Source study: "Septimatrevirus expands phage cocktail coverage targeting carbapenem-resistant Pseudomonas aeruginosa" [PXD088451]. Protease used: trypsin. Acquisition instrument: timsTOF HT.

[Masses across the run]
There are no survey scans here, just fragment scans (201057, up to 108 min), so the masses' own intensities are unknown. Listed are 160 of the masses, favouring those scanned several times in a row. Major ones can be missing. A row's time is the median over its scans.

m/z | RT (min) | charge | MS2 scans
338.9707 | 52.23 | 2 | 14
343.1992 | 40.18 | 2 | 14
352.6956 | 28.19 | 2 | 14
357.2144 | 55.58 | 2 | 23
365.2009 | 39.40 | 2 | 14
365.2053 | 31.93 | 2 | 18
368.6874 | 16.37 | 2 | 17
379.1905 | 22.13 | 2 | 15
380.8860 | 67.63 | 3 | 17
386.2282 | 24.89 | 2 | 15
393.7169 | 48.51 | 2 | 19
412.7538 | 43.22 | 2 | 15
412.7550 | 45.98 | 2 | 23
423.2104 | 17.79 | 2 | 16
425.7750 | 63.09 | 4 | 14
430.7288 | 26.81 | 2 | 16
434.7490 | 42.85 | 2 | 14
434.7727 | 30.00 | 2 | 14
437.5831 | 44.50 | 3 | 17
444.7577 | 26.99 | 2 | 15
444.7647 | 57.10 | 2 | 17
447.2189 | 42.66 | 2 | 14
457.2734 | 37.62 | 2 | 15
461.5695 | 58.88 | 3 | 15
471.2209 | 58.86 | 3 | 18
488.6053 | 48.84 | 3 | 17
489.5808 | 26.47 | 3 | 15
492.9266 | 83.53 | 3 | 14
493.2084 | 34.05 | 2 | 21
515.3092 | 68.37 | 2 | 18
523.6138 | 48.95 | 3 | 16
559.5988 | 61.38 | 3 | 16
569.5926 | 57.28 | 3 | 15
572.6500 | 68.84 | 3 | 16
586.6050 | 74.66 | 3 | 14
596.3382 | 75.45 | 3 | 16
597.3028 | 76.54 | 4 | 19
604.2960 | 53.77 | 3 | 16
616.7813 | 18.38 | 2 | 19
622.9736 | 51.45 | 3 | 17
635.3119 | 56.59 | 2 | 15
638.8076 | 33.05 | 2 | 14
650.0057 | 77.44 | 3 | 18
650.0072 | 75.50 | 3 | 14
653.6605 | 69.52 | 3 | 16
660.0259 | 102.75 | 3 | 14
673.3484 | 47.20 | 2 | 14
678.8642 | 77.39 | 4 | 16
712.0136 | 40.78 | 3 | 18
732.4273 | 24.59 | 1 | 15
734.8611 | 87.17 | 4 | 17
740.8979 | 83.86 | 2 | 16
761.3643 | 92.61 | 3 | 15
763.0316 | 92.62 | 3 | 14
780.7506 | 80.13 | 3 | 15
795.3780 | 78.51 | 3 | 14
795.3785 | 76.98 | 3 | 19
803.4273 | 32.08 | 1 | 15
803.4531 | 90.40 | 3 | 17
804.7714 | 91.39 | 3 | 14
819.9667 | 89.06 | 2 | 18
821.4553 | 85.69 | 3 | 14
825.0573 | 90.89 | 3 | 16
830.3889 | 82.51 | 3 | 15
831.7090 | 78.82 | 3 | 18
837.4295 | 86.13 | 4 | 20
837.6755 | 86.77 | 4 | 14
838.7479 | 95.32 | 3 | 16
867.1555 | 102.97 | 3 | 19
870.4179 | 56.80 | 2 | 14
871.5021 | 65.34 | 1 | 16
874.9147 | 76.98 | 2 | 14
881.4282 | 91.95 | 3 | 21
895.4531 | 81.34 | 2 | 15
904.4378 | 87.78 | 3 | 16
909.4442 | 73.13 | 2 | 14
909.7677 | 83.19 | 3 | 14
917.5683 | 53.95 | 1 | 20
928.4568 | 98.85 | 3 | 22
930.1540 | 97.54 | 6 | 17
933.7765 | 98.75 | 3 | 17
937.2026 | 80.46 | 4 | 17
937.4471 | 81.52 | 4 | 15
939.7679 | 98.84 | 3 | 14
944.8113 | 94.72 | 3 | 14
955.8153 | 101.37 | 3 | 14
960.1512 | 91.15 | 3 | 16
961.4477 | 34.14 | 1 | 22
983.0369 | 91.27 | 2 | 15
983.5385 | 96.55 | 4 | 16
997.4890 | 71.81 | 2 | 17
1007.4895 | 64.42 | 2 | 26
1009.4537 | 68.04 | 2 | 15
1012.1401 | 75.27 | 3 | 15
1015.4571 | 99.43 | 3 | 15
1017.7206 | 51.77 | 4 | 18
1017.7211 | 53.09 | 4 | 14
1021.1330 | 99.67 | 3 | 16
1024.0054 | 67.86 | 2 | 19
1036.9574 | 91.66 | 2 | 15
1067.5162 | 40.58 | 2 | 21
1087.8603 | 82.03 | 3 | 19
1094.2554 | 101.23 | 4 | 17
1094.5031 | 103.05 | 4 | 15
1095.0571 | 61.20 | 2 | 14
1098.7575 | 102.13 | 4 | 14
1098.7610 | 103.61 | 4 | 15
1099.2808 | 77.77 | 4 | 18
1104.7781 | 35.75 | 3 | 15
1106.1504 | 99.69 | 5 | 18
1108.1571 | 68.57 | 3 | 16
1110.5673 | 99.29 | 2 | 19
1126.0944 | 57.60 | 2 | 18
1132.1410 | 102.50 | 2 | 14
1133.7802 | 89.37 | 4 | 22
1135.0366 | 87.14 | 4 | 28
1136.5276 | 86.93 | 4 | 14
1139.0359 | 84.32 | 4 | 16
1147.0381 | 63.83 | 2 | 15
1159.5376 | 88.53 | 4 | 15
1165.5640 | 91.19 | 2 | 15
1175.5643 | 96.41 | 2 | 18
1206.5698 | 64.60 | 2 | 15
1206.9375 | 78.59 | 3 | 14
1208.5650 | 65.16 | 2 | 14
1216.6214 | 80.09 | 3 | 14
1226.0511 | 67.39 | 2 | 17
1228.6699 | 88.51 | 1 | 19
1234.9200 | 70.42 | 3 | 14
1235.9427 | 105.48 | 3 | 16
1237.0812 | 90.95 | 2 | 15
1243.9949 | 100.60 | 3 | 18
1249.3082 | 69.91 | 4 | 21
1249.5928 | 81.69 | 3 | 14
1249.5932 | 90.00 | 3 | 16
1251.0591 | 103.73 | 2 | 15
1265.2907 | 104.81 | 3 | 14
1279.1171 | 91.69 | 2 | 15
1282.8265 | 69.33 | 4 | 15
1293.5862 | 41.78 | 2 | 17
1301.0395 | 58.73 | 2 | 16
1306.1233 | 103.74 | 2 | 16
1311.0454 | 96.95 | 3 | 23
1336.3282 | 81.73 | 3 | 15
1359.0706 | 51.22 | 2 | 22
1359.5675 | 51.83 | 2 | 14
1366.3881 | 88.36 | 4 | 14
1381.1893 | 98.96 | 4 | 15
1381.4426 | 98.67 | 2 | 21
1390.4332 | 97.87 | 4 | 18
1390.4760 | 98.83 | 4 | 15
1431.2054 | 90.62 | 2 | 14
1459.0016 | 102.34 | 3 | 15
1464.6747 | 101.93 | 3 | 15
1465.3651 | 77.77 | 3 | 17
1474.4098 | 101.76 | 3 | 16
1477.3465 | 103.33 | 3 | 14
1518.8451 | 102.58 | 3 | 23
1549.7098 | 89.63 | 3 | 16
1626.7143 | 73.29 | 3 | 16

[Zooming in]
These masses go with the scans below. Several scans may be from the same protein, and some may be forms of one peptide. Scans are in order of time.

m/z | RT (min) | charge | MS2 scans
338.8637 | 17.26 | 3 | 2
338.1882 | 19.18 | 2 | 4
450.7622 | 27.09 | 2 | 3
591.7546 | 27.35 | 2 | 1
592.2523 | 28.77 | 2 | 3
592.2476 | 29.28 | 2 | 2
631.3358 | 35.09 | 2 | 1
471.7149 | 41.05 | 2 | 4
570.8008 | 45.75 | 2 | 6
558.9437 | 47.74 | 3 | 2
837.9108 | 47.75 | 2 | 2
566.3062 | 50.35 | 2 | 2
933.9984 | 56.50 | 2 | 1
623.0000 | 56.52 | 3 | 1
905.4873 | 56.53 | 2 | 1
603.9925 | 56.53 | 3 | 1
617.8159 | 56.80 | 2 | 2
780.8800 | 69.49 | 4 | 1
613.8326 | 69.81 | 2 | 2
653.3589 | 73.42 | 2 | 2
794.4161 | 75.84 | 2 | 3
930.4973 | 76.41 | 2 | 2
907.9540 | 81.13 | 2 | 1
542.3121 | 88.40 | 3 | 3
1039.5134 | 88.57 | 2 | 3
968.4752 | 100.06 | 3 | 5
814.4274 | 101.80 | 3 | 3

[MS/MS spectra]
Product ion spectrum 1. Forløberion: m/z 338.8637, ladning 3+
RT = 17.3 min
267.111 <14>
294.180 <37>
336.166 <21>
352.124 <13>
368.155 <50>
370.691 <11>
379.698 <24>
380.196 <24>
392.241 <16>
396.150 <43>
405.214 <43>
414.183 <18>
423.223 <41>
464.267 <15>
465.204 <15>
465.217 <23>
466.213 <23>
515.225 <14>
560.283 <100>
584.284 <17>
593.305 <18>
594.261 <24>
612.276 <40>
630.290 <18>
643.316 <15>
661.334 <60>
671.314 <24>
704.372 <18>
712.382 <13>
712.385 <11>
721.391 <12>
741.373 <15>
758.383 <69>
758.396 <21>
Suggested sequence: KKPTHEFK, high
Annotated peaks: 267.111 (int. HE), 294.180 (y_2+), 336.166 (int. PTH), 368.155 (int. THE), 370.691 (y_6-H2O++), 379.698 (y_6++), 405.214 (y_3-H2O+), 423.223 (y_3+), 515.225 (int. THEF), 560.283 (y_4+), 612.276 (int. PTHEF), 643.316 (y_5-H2O+), 661.334 (y_5+), 704.372 (b_6-NH3+), 721.391 (b_6+), 758.383 (y_6+)

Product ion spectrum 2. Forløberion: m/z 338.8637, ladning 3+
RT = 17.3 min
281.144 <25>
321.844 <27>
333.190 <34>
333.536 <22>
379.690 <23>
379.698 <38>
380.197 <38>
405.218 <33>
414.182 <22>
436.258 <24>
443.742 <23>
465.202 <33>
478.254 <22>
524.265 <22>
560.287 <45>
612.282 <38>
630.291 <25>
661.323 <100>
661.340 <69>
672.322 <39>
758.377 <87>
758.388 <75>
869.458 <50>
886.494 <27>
The same precursor as scan 1 and at about the same time. Recurring here: scan 1's y_4+, y_5+, y_6+ and y_6++.
Suggested sequence: KKPTHEFK, high
Annotated peaks: 333.190 (parent-NH3+++), 379.698 (y_6++), 405.218 (y_3-H2O+), 414.182 (int. HEF), 443.742 (y_7++), 560.287 (y_4+), 612.282 (int. PTHEF), 661.323 (y_5+), 758.388 (y_6+), 869.458 (y_7-NH3+), 886.494 (y_7+)

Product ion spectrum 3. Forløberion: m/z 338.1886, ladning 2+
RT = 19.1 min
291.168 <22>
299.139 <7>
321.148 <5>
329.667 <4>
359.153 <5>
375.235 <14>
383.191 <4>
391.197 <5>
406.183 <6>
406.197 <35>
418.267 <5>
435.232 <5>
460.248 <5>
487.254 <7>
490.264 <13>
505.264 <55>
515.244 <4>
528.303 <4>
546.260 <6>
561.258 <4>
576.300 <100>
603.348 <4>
Suggested sequence: VAVDSGK, fairly high
Annotated peaks: 291.168 (y_3+), 406.197 (y_4+), 487.254 (y_5-H2O+), 505.264 (y_5+), 576.300 (y_6+)

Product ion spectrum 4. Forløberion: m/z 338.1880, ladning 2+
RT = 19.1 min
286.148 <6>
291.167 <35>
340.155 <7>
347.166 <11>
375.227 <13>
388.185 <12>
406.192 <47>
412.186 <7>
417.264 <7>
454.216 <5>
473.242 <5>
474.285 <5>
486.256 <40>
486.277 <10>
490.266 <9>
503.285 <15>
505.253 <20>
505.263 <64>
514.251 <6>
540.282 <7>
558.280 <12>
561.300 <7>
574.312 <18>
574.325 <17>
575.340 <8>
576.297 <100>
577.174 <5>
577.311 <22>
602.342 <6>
The same precursor as scan 3 and at about the same time. Recurring here: scan 3's y_3+, y_4+, y_5+ and y_6+.
Suggested sequence: VAVDSGK, fairly high
Annotated peaks: 291.167 (y_3+), 388.185 (y_4-H2O+), 406.192 (y_4+), 505.263 (y_5+), 558.280 (y_6-H2O+), 576.297 (y_6+)

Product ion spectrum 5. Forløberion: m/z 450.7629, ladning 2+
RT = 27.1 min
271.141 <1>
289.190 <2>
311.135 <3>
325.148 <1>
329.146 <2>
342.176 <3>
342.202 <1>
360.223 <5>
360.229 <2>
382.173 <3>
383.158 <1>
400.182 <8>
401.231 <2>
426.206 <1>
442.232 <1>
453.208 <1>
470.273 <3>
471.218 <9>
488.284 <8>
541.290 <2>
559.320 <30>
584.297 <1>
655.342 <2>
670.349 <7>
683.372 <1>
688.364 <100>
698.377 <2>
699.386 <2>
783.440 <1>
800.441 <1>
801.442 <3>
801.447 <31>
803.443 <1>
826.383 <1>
Suggested sequence: VLEAQAAAK, high
Annotated peaks: 271.141 (int. AQA), 289.190 (y_3+), 311.135 (int. EAQ-H2O), 329.146 (int. EAQ), 342.176 (int. AQAA), 342.202 (b_3+), 360.223 (y_4+), 400.182 (int. EAQA), 401.231 (y_8++), 442.232 (int. LEAQ), 488.284 (y_5+), 559.320 (y_6+), 670.349 (y_7-H2O+), 683.372 (b_7+), 688.364 (y_7+), 783.440 (y_8-H2O+), 801.447 (y_8+)

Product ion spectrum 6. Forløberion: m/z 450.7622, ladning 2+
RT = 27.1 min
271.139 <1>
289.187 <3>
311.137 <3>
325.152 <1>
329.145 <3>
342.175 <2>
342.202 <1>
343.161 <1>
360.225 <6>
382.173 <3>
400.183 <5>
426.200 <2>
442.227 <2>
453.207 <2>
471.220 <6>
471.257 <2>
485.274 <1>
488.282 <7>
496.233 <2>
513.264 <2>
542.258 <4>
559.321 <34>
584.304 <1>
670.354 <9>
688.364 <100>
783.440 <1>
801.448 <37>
The same precursor as scan 5 and at about the same time. The peaks in common include that scan's b_3+, y_3+, y_4+, y_5+, y_6+, y_7+ and y_8+.
Suggested sequence: VLEAQAAAK, high
Annotated peaks: 271.139 (int. AQA), 289.187 (y_3+), 311.137 (int. EAQ-H2O), 329.145 (int. EAQ), 342.175 (int. AQAA), 342.202 (b_3+), 360.225 (y_4+), 400.183 (int. EAQA), 442.227 (int. LEAQ), 471.257 (y_5-NH3+), 488.282 (y_5+), 559.321 (y_6+), 670.354 (y_7-H2O+), 688.364 (y_7+), 783.440 (y_8-H2O+), 801.448 (y_8+)

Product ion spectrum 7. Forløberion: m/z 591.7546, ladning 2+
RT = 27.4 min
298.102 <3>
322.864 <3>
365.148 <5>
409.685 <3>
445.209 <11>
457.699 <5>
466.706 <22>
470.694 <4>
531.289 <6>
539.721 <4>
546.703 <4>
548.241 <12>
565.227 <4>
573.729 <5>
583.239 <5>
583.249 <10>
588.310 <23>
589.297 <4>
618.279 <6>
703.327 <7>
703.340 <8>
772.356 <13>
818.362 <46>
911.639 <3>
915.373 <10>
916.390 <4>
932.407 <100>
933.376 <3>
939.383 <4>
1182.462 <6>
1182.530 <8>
Suggested sequence: SYNDDGNEIR, high
Annotated peaks: 365.148 (b_3+), 409.685 (y_7++), 457.699 (y_8-H2O++), 466.706 (y_8++), 531.289 (y_4+), 539.721 (y_9-NH3++), 548.241 (y_9++), 583.239 (parent-NH3++), 588.310 (y_5+), 703.340 (y_6+), 818.362 (y_7+), 915.373 (y_8-NH3+), 932.407 (y_8+)

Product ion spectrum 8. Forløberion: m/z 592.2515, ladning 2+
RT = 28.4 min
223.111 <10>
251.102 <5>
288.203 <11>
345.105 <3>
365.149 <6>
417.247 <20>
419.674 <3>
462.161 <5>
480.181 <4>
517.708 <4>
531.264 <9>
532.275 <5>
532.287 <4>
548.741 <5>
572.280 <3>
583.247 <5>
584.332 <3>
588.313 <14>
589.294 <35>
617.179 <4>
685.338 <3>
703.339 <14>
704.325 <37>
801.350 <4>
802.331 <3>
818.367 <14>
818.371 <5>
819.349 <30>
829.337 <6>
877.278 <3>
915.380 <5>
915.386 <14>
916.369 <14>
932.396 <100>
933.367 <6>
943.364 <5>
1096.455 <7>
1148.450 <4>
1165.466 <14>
Relative to scan 7, the neutral mass is about 0.99 Da heavier. Recurring here: that scan's b_3+. Shifted by that mass, divided by the ion's charge: that scan's y_4+ to 532.275, y_5+ to 589.294, y_6+ to 704.325, y_7+ to 819.349, y_9++ to 548.741.
Suggested sequence: SYNDDGN[+0.9840]EIR, high
Annotated peaks: 223.111 (a_2+), 251.102 (b_2+), 288.203 (y_2+), 345.105 (int. NDD), 365.149 (b_3+), 417.247 (y_3+), 462.161 (b_4-H2O+), 480.181 (b_4+), 532.275 (y_4+), 548.741 (y_9++), 583.247 (parent-H2O++), 589.294 (y_5+), 704.325 (y_6+), 801.350 (y_7-H2O+), 802.331 (y_7-NH3+), 819.349 (y_7+), 915.380 (y_8-H2O+), 916.369 (y_8-NH3+), 1096.455 (y_9+)

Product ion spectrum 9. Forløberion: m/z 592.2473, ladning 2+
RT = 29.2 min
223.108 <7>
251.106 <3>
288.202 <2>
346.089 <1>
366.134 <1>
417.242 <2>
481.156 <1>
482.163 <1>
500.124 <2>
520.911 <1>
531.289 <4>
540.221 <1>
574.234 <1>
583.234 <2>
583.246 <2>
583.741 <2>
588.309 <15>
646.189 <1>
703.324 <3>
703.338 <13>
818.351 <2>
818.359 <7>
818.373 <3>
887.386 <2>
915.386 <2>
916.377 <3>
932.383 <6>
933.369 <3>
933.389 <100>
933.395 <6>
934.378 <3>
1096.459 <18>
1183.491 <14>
The same precursor as scan 8. A modification may sit on another residue here, which would move the fragments between the two sites. Recurring here: that scan's b_2+, y_2+, y_3+ and y_9+.
Suggested sequence: SYN[+0.9840]DDGNEIR, high
Annotated peaks: 223.108 (a_2+), 251.106 (b_2+), 288.202 (y_2+), 346.089 (int. N[+0.9840]DD), 366.134 (b_3+), 417.242 (y_3+), 481.156 (b_4+), 531.289 (y_4+), 540.221 (y_9-NH3++), 583.246 (parent-H2O++), 583.741 (parent-NH3++), 588.309 (y_5+), 703.338 (y_6+), 818.359 (y_7+), 915.386 (y_8-H2O+), 916.377 (y_8-NH3+), 933.389 (y_8+), 1096.459 (y_9+), 1183.491 (parent+)

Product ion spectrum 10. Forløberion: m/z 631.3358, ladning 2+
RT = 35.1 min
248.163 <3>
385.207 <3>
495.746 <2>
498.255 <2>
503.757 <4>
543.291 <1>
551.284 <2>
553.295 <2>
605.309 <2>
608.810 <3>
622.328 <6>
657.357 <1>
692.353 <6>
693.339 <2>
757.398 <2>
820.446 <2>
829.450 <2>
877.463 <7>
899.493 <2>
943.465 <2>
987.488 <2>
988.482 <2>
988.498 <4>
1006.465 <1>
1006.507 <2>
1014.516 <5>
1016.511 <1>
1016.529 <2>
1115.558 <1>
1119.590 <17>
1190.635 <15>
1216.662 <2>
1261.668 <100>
Suggested sequence: AALEK[+57.0215]SLEDTK, medium
From: Keratin, type I cytoskeletal 9 (KRT9, P35527, Homo sapiens) (or a close relative), a common contaminant, if the peptide is right
Annotated peaks: 248.163 (y_2+), 385.207 (b_4+), 503.757 (y_8++), 551.284 (y_9-H2O++), 553.295 (b_5-NH3+), 605.309 (y_5+), 622.328 (parent-H2O++), 657.357 (b_6+), 692.353 (y_6+), 877.463 (y_7+), 899.493 (b_8+), 988.498 (y_8-H2O+), 1006.507 (y_8+), 1014.516 (b_9+), 1115.558 (b_10+), 1119.590 (y_9+), 1190.635 (y_10+), 1261.668 (parent+)

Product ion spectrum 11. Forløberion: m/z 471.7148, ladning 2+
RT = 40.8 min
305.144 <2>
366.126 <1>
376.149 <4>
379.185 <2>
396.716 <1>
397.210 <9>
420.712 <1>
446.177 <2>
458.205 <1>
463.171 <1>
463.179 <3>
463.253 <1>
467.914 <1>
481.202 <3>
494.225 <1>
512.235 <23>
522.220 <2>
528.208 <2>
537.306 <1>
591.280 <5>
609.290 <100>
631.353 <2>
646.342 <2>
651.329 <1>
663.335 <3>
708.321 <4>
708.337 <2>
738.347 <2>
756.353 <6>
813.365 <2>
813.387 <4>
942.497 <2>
Suggested sequence: EGFPDYSK, high
Annotated peaks: 305.144 (y_5++), 376.149 (int. PDY), 397.210 (y_3+), 463.179 (int. PDYS), 494.225 (y_4-H2O+), 512.235 (y_4+), 528.208 (b_5-H2O+), 591.280 (y_5-H2O+), 609.290 (y_5+), 738.347 (y_6-H2O+), 756.353 (y_6+), 813.387 (y_7+)

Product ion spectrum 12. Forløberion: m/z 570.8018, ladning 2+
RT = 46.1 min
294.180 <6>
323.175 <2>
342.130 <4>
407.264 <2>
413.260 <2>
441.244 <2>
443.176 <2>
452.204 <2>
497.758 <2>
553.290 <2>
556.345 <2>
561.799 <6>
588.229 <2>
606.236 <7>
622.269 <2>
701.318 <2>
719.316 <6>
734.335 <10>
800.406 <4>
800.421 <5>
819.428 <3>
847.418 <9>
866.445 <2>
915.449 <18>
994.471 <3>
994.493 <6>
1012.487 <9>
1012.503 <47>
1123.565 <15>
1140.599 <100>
Suggested sequence: KPDETYLFK, high
Annotated peaks: 294.180 (y_2+), 323.175 (b_3-H2O+), 342.130 (int. PDE), 407.264 (y_3+), 443.176 (int. PDET), 561.799 (parent-H2O++), 734.335 (b_6+), 800.421 (y_6+), 819.428 (a_7+), 847.418 (b_7+), 915.449 (y_7+), 994.493 (b_8+), 1012.503 (y_8+), 1140.599 (parent+)

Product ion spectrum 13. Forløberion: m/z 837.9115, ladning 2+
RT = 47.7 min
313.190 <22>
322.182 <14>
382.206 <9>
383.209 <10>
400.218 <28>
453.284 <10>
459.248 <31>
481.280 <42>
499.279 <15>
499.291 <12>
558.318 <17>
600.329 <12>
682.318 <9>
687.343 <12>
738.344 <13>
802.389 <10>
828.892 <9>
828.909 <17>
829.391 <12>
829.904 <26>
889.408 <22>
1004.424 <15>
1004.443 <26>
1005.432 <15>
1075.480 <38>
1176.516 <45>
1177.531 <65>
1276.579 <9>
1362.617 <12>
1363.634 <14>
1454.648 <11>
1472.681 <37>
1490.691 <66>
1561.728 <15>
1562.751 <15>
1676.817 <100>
Suggested sequence: LAQSVTADSDEVHFR, high
Annotated peaks: 313.190 (b_3+), 322.182 (y_2+), 382.206 (b_4-H2O+), 400.218 (b_4+), 459.248 (y_3+), 481.280 (b_5-H2O+), 499.291 (b_5+), 558.318 (y_4+), 600.329 (b_6+), 802.389 (y_6+), 828.909 (parent-H2O++), 829.391 (parent-NH3++), 889.408 (y_7+), 1004.443 (y_8+), 1075.480 (y_9+), 1176.516 (y_10+), 1362.617 (y_12+), 1472.681 (y_13-H2O+), 1490.691 (y_13+), 1561.728 (y_14+)

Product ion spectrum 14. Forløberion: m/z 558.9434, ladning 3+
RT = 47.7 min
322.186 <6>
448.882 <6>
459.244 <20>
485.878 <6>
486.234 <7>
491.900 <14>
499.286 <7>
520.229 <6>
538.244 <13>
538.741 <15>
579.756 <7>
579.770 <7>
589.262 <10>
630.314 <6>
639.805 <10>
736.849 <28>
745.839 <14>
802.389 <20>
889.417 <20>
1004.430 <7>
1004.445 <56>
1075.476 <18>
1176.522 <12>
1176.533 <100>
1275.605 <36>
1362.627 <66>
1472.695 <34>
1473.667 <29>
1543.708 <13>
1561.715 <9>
The same neutral mass as scan 13, in a different charge state and at about the same time. Shared peaks include scan 13's y_3+, y_6+, y_7+, y_8+, y_9+, y_10+, y_12+ and y_14+.
Suggested sequence: LAQSVTADSDEVHFR, high
Annotated peaks: 322.186 (y_2+), 459.244 (y_3+), 499.286 (b_5+), 538.244 (y_9++), 538.741 (y_9++ iso1), 579.756 (y_10-H2O++), 736.849 (y_13-H2O++), 745.839 (y_13++), 802.389 (y_6+), 889.417 (y_7+), 1004.445 (y_8+), 1075.476 (y_9+), 1176.533 (y_10+), 1275.605 (y_11+), 1362.627 (y_12+), 1472.695 (y_13-H2O+), 1473.667 (y_13-NH3+), 1543.708 (y_14-H2O+), 1561.715 (y_14+)

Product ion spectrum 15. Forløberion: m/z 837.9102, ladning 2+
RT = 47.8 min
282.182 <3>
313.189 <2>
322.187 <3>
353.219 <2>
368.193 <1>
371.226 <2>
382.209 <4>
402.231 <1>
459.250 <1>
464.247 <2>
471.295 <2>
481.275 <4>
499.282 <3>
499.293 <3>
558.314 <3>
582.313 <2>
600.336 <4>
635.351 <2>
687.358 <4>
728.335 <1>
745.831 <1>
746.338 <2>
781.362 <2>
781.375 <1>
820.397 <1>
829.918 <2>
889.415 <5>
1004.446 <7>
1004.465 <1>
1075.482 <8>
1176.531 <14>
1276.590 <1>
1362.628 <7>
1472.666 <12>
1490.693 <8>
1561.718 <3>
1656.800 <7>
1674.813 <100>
The same neutral mass as scan 14, in a different charge state and at about the same time. The peaks in common include scan 14's y_2+, y_3+, y_7+, y_8+, y_9+, y_10+, y_12+ and y_14+.
Suggested sequence: LAQSVTADSDEVHFR, high
Annotated peaks: 313.189 (b_3+), 322.187 (y_2+), 382.209 (b_4-H2O+), 459.250 (y_3+), 471.295 (a_5+), 481.275 (b_5-H2O+), 499.282 (b_5+), 558.314 (y_4+), 600.336 (b_6+), 687.358 (y_5+), 781.362 (y_14++), 889.415 (y_7+), 1004.446 (y_8+), 1075.482 (y_9+), 1176.531 (y_10+), 1362.628 (y_12+), 1472.666 (y_13-H2O+), 1490.693 (y_13+), 1561.718 (y_14+), 1674.813 (parent+)

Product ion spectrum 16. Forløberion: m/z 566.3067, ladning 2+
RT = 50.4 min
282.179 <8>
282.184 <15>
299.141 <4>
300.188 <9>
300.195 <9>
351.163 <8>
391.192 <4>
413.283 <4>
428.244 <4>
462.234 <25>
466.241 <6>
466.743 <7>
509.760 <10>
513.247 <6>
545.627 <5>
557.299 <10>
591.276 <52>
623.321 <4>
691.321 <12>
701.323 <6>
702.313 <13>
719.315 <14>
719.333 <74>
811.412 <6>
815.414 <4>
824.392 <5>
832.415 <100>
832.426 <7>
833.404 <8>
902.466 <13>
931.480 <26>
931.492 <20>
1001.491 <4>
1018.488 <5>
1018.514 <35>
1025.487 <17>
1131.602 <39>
Suggested sequence: ISVLQEAESR, high
Annotated peaks: 282.179 (b_3-H2O+), 300.195 (b_3+), 351.163 (y_6-H2O++), 391.192 (y_3+), 413.283 (b_4+), 462.234 (y_4+), 466.241 (y_8++), 466.743 (y_8++ iso1), 509.760 (y_9++), 557.299 (parent-H2O++), 591.276 (y_5+), 701.323 (y_6-H2O+), 702.313 (y_6-NH3+), 719.333 (y_6+), 832.415 (y_7+), 931.480 (y_8+), 1001.491 (y_9-NH3+), 1018.514 (y_9+), 1131.602 (parent+)

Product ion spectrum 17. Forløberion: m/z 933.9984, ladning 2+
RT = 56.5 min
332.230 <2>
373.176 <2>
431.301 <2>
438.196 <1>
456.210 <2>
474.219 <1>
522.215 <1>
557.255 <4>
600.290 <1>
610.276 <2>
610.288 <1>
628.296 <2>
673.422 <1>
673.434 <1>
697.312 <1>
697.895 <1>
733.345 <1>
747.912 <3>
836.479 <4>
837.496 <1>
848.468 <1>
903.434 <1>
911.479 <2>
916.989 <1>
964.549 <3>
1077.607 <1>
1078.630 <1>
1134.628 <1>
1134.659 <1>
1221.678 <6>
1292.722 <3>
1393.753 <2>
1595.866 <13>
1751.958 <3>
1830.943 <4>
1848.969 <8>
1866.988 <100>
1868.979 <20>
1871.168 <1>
Suggested sequence: DGVTTTASGLQYEIVK[+57.0215]K, medium; alternatively DGVTTTASGLQYEIVKK[+57.0215], very low
Localization is not certain.
Annotated peaks (first sequence): 332.230 (y_2+), 373.176 (b_4+), 431.301 (y_3+), 456.210 (b_5-H2O+), 474.219 (b_5+), 557.255 (b_6-H2O+), 628.296 (b_7-H2O+), 673.422 (y_5+), 733.345 (b_8+), 747.912 (y_13++), 836.479 (y_6+), 903.434 (b_10+), 964.549 (y_7+), 1134.659 (y_9+), 1221.678 (y_10+), 1292.722 (y_11+), 1393.753 (y_12+), 1595.866 (y_14+), 1751.958 (y_16+), 1866.988 (parent+)

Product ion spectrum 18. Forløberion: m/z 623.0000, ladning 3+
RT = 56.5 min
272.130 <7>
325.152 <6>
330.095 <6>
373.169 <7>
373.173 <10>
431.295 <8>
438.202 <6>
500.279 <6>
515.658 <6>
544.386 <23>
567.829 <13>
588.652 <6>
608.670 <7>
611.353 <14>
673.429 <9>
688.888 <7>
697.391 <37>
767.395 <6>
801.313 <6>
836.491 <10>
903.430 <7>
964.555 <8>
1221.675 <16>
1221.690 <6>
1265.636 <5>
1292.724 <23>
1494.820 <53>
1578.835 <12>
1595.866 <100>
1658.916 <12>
Suggested sequence: DGVTTTASGLQYEIVK[+57.0215]K, medium; alternatively DGVTTTASGLQYEIVKK[+57.0215], very low
Localization is not certain.
Annotated peaks (first sequence): 373.173 (b_4+), 431.295 (y_3+), 544.386 (y_4+), 567.829 (y_9++), 611.353 (y_10++), 673.429 (y_5+), 688.888 (y_12-NH3++), 697.391 (y_12++), 836.491 (y_6+), 964.555 (y_7+), 1221.690 (y_10+), 1292.724 (y_11+), 1494.820 (y_13+), 1578.835 (y_14-NH3+), 1595.866 (y_14+)

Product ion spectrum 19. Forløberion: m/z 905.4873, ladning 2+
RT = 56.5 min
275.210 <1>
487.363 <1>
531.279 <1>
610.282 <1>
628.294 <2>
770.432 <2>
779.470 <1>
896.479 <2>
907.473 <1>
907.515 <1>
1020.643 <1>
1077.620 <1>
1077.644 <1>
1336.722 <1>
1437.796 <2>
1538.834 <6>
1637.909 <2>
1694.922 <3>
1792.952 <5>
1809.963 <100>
Suggested sequence: DGVTTTASGLQYEIVKK, high
Annotated peaks: 275.210 (y_2+), 487.363 (y_4+), 628.294 (b_7-H2O+), 779.470 (y_6+), 896.479 (parent-H2O++), 907.515 (y_7+), 1077.620 (y_9+), 1336.722 (y_12+), 1437.796 (y_13+), 1538.834 (y_14+), 1637.909 (y_15+), 1694.922 (y_16+), 1809.963 (parent+)

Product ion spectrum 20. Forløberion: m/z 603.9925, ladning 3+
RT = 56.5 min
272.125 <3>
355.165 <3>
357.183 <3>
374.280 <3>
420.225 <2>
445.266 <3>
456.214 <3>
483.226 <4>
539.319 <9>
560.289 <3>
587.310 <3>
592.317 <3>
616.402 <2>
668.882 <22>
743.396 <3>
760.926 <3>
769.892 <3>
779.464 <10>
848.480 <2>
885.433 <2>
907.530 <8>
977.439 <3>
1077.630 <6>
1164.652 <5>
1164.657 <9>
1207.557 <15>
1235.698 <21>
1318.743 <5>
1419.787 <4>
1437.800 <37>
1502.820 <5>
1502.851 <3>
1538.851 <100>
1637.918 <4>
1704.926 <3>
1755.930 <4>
Same neutral mass as scan 19, in a different charge state and at about the same time. The peaks in common include that scan's y_6+, y_7+, y_9+, y_13+, y_14+ and y_15+.
Suggested sequence: DGVTTTASGLQYEIVKK, high
Annotated peaks: 272.125 (b_3+), 355.165 (b_4-H2O+), 374.280 (y_3+), 445.266 (y_7-H2O++), 456.214 (b_5-H2O+), 539.319 (y_9++), 616.402 (y_5+), 668.882 (y_12++), 760.926 (y_14-H2O++), 779.464 (y_6+), 885.433 (b_10-H2O+), 907.530 (y_7+), 1077.630 (y_9+), 1164.657 (y_10+), 1235.698 (y_11+), 1318.743 (y_12-H2O+), 1419.787 (y_13-H2O+), 1437.800 (y_13+), 1538.851 (y_14+), 1637.918 (y_15+)

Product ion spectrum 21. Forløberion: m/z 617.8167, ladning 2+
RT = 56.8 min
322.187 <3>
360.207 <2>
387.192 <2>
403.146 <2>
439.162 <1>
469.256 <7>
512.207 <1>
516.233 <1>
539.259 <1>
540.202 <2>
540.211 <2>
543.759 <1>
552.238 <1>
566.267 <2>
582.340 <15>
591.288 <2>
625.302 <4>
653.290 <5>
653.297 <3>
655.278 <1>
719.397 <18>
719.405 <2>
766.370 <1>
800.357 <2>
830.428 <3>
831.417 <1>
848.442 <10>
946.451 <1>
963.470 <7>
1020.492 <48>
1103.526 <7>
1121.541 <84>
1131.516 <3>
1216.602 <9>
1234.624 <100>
Suggested sequence: ITGDEHLFFR, high
Annotated peaks: 322.187 (y_2+), 360.207 (y_5++), 387.192 (b_4+), 403.146 (int. TGDE), 469.256 (y_3+), 516.233 (b_5+), 582.340 (y_4+), 653.290 (b_6+), 719.397 (y_5+), 766.370 (b_7+), 830.428 (y_6-H2O+), 831.417 (y_6-NH3+), 848.442 (y_6+), 946.451 (y_7-NH3+), 963.470 (y_7+), 1020.492 (y_8+), 1103.526 (y_9-H2O+), 1121.541 (y_9+), 1234.624 (parent+)

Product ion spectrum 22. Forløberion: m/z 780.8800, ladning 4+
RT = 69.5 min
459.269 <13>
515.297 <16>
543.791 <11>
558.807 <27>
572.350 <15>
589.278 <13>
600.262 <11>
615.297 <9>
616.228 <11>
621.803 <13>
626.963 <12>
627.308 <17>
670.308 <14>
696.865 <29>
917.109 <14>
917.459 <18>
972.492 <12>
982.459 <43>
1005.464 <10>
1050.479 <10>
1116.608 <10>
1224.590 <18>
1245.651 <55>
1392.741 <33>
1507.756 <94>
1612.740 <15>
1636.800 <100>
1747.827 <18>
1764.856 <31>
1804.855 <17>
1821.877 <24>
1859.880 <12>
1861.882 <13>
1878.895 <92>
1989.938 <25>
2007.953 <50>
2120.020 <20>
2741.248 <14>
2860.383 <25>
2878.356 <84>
Suggested sequence: EIETYHNLLEGGQEDFESSGAGK[+57.0215]IGLGGR, medium
From: Keratin, type I cytoskeletal 9 (KRT9, P35527, Homo sapiens) (or a close relative), a common contaminant, if the peptide is right
Annotated peaks: 459.269 (y_5+), 515.297 (y_11++), 558.807 (y_12++), 572.350 (y_6+), 621.803 (b_10++), 626.963 (y_19+++), 670.308 (b_12-NH3++), 696.865 (y_14++), 917.109 (y_26+++), 982.459 (b_8-H2O+), 1116.608 (y_12+), 1224.590 (b_10-H2O+), 1245.651 (y_13+), 1392.741 (y_14+), 1507.756 (y_15+), 1636.800 (y_16+), 1747.827 (y_17-NH3+), 1764.856 (y_17+), 1804.855 (y_18-NH3+), 1821.877 (y_18+), 1861.882 (y_19-NH3+), 1878.895 (y_19+), 1989.938 (y_20-H2O+), 2007.953 (y_20+), 2860.383 (y_27-H2O+), 2878.356 (y_27+)

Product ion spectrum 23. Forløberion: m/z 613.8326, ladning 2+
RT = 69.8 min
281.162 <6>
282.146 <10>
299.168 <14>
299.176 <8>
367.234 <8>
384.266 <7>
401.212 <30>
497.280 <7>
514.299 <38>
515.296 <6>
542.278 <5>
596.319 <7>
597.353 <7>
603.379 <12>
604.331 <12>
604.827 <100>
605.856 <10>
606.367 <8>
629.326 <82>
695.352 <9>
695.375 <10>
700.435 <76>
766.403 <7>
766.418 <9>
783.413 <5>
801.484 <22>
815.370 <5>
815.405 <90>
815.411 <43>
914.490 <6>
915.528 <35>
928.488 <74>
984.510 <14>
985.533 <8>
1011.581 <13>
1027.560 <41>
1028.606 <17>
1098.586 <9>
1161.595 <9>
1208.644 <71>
Suggested sequence: QAVLWDLPER, high
Annotated peaks: 281.162 (b_3-H2O+), 282.146 (b_3-NH3+), 299.168 (b_3+), 401.212 (y_3+), 514.299 (y_4+), 604.827 (parent-H2O++), 629.326 (y_5+), 695.352 (b_6-H2O+), 815.405 (y_6+), 928.488 (y_7+), 1027.560 (y_8+), 1098.586 (y_9+)

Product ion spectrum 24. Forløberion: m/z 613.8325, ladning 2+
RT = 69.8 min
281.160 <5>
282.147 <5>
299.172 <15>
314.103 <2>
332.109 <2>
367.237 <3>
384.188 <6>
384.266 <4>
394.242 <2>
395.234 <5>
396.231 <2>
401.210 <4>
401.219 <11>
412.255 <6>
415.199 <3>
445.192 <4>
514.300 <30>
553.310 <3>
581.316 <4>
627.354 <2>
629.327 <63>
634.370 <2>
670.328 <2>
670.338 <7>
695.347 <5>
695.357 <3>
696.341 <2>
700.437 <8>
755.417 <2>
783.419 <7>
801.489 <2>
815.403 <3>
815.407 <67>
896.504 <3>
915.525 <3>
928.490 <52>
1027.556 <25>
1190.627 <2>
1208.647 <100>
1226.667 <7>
Same precursor as scan 23 and at about the same time. The peaks in common include that scan's b_3+, y_3+, y_4+, y_5+, y_6+, y_7+ and y_8+.
Suggested sequence: QAVLWDLPER, high
Annotated peaks: 281.160 (b_3-H2O+), 282.147 (b_3-NH3+), 299.172 (b_3+), 384.188 (y_3-NH3+), 394.242 (b_4-H2O+), 395.234 (b_4-NH3+), 401.210 (y_3+), 412.255 (b_4+), 415.199 (int. LWD), 514.300 (y_4+), 581.316 (b_5-NH3+), 629.327 (y_5+), 695.347 (b_6-H2O+), 696.341 (b_6-NH3+), 815.403 (y_6+), 928.490 (y_7+), 1027.556 (y_8+)

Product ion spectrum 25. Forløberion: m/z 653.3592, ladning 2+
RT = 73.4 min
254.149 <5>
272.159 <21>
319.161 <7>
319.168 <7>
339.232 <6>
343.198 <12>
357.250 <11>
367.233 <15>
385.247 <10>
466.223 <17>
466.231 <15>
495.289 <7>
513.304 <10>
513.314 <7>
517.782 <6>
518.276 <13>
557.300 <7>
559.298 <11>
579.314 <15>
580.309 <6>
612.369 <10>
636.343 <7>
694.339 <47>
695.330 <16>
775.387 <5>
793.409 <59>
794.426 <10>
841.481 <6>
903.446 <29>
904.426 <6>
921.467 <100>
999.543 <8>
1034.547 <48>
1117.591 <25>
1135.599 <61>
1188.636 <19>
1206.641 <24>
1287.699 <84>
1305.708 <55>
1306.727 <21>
Suggested sequence: VATLQVDLFDGK, high
Annotated peaks: 254.149 (b_3-H2O+), 272.159 (b_3+), 319.161 (y_3+), 343.198 (int. TLQ), 357.250 (a_4+), 367.233 (b_4-H2O+), 385.247 (b_4+), 466.231 (y_4+), 495.289 (b_5-H2O+), 513.304 (b_5+), 517.782 (y_9++), 559.298 (y_10-H2O++), 579.314 (y_5+), 612.369 (b_6+), 694.339 (y_6+), 775.387 (y_7-H2O+), 793.409 (y_7+), 903.446 (y_8-H2O+), 904.426 (y_8-NH3+), 921.467 (y_8+), 1034.547 (y_9+), 1117.591 (y_10-H2O+), 1135.599 (y_10+), 1188.636 (y_11-H2O+), 1206.641 (y_11+), 1305.708 (parent+)

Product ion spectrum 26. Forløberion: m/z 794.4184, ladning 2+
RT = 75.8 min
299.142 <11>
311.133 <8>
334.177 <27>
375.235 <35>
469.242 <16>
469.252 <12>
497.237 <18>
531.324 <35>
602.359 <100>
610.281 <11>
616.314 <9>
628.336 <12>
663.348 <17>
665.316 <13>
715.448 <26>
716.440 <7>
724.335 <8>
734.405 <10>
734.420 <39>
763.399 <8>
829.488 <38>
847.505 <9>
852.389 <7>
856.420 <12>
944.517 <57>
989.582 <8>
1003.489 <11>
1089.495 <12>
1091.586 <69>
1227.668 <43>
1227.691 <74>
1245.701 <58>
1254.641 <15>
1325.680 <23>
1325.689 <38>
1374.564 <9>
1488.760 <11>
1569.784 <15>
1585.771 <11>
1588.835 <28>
Suggested sequence: VYAYFDNIAGVTVR, high
Annotated peaks: 334.177 (b_3+), 375.235 (y_3+), 469.242 (a_4+), 497.237 (b_4+), 531.324 (y_5+), 602.359 (y_6+), 663.348 (y_12++), 715.448 (y_7+), 829.488 (y_8+), 944.517 (y_9+), 1091.586 (y_10+), 1254.641 (y_11+), 1325.689 (y_12+), 1488.760 (y_13+)

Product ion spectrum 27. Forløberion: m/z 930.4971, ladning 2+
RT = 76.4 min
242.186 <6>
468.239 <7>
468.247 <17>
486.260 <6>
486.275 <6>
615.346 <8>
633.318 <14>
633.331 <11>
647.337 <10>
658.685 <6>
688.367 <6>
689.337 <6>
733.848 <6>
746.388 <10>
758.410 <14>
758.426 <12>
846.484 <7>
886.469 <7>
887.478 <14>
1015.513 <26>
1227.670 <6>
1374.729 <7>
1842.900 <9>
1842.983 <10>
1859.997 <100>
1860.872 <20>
Suggested sequence: EGVTVFLVEQNANQALK, fairly high
Annotated peaks: 242.186 (y_2-H2O+), 468.247 (b_5-H2O+), 486.260 (b_5+), 633.318 (b_6+), 758.410 (y_7+), 886.469 (y_8+), 1015.513 (y_9+), 1227.670 (y_11+), 1374.729 (y_12+)

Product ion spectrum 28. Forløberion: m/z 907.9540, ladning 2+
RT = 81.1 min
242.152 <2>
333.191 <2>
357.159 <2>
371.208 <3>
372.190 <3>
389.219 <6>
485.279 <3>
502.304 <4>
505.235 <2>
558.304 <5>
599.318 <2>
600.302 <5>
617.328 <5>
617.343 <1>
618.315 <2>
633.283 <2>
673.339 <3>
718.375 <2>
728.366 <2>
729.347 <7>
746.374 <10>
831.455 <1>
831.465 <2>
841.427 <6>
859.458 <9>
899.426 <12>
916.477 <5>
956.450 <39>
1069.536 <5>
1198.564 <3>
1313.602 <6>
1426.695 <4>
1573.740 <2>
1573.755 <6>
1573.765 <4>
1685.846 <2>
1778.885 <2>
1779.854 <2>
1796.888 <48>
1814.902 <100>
Suggested sequence: QIFLDELGPEDGPAWK, high
Annotated peaks: 242.152 (b_2+), 333.191 (y_2+), 371.208 (b_3-H2O+), 372.190 (b_3-NH3+), 389.219 (b_3+), 485.279 (b_4-NH3+), 502.304 (b_4+), 558.304 (y_5+), 599.318 (b_5-H2O+), 600.302 (b_5-NH3+), 617.328 (b_5+), 673.339 (y_6+), 718.375 (a_6+), 728.366 (b_6-H2O+), 729.347 (b_6-NH3+), 746.374 (b_6+), 831.465 (a_7+), 859.458 (b_7+), 899.426 (y_8+), 916.477 (b_8+), 956.450 (y_9+), 1069.536 (y_10+), 1198.564 (y_11+), 1313.602 (y_12+), 1426.695 (y_13+), 1573.755 (y_14+), 1814.902 (parent+)

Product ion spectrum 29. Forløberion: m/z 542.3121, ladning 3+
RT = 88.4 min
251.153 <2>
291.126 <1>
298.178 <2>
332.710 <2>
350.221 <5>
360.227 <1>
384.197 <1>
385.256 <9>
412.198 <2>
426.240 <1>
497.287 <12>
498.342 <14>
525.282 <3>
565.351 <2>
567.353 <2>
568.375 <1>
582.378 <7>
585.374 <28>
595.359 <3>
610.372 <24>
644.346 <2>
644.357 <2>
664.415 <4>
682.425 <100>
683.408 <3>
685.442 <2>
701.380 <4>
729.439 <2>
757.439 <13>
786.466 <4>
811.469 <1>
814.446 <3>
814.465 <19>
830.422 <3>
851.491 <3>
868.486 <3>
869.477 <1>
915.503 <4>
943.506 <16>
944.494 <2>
Suggested sequence: LHVFLFGEPSLLPR, high
Annotated peaks: 251.153 (b_2+), 298.178 (int. PSL), 332.710 (y_6-H2O++), 350.221 (b_3+), 360.227 (int. VFL), 385.256 (y_3+), 426.240 (y_8-NH3++), 497.287 (b_4+), 498.342 (y_4+), 582.378 (a_5+), 585.374 (y_5+), 610.372 (b_5+), 664.415 (y_6-H2O+), 682.425 (y_6+), 757.439 (b_6+), 786.466 (a_7+), 811.469 (y_7+), 814.465 (b_7+), 868.486 (y_8+), 943.506 (b_8+)

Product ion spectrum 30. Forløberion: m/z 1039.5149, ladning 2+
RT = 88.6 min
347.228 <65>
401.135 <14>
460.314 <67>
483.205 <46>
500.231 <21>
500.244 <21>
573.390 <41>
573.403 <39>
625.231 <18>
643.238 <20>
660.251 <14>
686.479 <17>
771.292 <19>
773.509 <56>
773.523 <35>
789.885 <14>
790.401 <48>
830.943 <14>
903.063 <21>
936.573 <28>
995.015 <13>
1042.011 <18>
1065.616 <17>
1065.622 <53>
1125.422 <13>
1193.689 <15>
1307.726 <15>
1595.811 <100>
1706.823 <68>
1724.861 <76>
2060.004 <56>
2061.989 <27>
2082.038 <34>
Suggested sequence: [-17.0265]-QEIEC[+57.0215]QNQEYSLLLSIK, high
From: Keratin, type I cytoskeletal 9 (KRT9, P35527, Homo sapiens) (or a close relative), a common contaminant
Annotated peaks: 347.228 (y_3+), 460.314 (y_4+), 483.205 (b_4+), 573.403 (y_5+), 625.231 (b_5-H2O+), 643.238 (b_5+), 686.479 (y_6+), 771.292 (b_6+), 773.509 (y_7+), 789.885 (y_13-NH3++), 936.573 (y_8+), 1065.622 (y_9+), 1125.422 (b_9-NH3+), 1193.689 (y_10+), 1307.726 (y_11+), 1595.811 (y_13+), 1706.823 (y_14-H2O+), 1724.861 (y_14+)

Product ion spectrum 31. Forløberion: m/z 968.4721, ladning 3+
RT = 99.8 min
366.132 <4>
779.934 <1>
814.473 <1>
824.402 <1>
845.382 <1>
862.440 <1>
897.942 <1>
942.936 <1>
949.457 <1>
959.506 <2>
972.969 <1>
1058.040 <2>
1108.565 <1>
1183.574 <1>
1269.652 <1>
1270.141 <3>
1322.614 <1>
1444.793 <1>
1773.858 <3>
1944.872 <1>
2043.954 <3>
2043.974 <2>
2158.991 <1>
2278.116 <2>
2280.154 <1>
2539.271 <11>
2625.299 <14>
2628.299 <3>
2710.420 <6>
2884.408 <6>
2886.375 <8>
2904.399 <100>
Suggested sequence: N[+0.9840]YSPYYNTIDDLKDQIVDLTVGNNK, medium
From: Keratin, type I cytoskeletal 9 (KRT9, P35527, Homo sapiens) (or a close relative), a common contaminant, if the peptide is right
Annotated peaks: 366.132 (b_3+), 959.506 (y_9+), 1058.040 (y_19++), 1269.652 (y_22++), 1944.872 (b_16+), 2043.954 (b_17+), 2158.991 (b_18+), 2278.116 (y_20+), 2625.299 (y_23+)

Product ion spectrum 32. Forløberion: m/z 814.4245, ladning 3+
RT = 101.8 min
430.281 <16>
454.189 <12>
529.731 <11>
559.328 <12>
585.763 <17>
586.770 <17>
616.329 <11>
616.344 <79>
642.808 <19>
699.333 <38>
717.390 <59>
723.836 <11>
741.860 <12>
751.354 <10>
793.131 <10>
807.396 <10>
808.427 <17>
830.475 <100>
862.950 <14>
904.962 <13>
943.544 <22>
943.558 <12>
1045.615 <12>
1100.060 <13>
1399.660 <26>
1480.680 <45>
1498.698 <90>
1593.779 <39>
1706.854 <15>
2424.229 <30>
Suggested sequence: MQGHPEVIDYLNTLLTGELAAR, fairly high
Annotated peaks: 430.281 (y_4+), 454.189 (b_4+), 559.328 (y_5+), 585.763 (b_10++), 616.344 (y_6+), 699.333 (b_12++), 717.390 (y_7+), 808.427 (parent-H2O+++), 830.475 (y_8+), 862.950 (b_15++), 904.962 (b_16-NH3++), 943.558 (y_9+), 1480.680 (b_13-H2O+), 1498.698 (b_13+), 1593.779 (b_14-H2O+), 1706.854 (b_15-H2O+)

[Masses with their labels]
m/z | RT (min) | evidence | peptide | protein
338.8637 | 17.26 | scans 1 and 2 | KKPTHEFK | -
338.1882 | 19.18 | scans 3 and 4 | VAVDSGK | -
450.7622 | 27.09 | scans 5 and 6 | VLEAQAAAK | -
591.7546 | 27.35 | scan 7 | SYNDDGNEIR | -
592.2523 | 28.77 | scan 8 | SYNDDGN[+0.9840]EIR | -
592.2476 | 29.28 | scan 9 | SYN[+0.9840]DDGNEIR | -
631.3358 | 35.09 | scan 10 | AALEK[+57.0215]SLEDTK (uncertain) | KRT9 of Homo sapiens (or a close relative), a contaminant, if the peptide is right
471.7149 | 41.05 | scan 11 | EGFPDYSK | -
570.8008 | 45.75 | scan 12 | KPDETYLFK | -
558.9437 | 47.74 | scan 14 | LAQSVTADSDEVHFR | -
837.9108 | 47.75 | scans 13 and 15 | LAQSVTADSDEVHFR | -
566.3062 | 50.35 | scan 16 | ISVLQEAESR | -
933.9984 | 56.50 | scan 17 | DGVTTTASGLQYEIVK[+57.0215]K (uncertain) | -
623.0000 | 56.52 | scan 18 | DGVTTTASGLQYEIVK[+57.0215]K (uncertain) | -
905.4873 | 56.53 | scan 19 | DGVTTTASGLQYEIVKK | -
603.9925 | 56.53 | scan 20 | DGVTTTASGLQYEIVKK | -
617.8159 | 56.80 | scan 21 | ITGDEHLFFR | -
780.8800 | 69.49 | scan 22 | EIETYHNLLEGGQEDFESSGAGK[+57.0215]IGLGGR (uncertain) | KRT9 of Homo sapiens (or a close relative), a contaminant, if the peptide is right
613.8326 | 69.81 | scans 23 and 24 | QAVLWDLPER | -
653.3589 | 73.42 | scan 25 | VATLQVDLFDGK | -
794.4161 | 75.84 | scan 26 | VYAYFDNIAGVTVR | -
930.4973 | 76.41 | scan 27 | EGVTVFLVEQNANQALK | -
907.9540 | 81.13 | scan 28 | QIFLDELGPEDGPAWK | -
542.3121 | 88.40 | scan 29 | LHVFLFGEPSLLPR | -
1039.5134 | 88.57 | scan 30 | [-17.0265]-QEIEC[+57.0215]QNQEYSLLLSIK | KRT9 of Homo sapiens (or a close relative), a contaminant
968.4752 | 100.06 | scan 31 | N[+0.9840]YSPYYNTIDDLKDQIVDLTVGNNK (uncertain) | KRT9 of Homo sapiens (or a close relative), a contaminant, if the peptide is right
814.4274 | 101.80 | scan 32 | MQGHPEVIDYLNTLLTGELAAR | -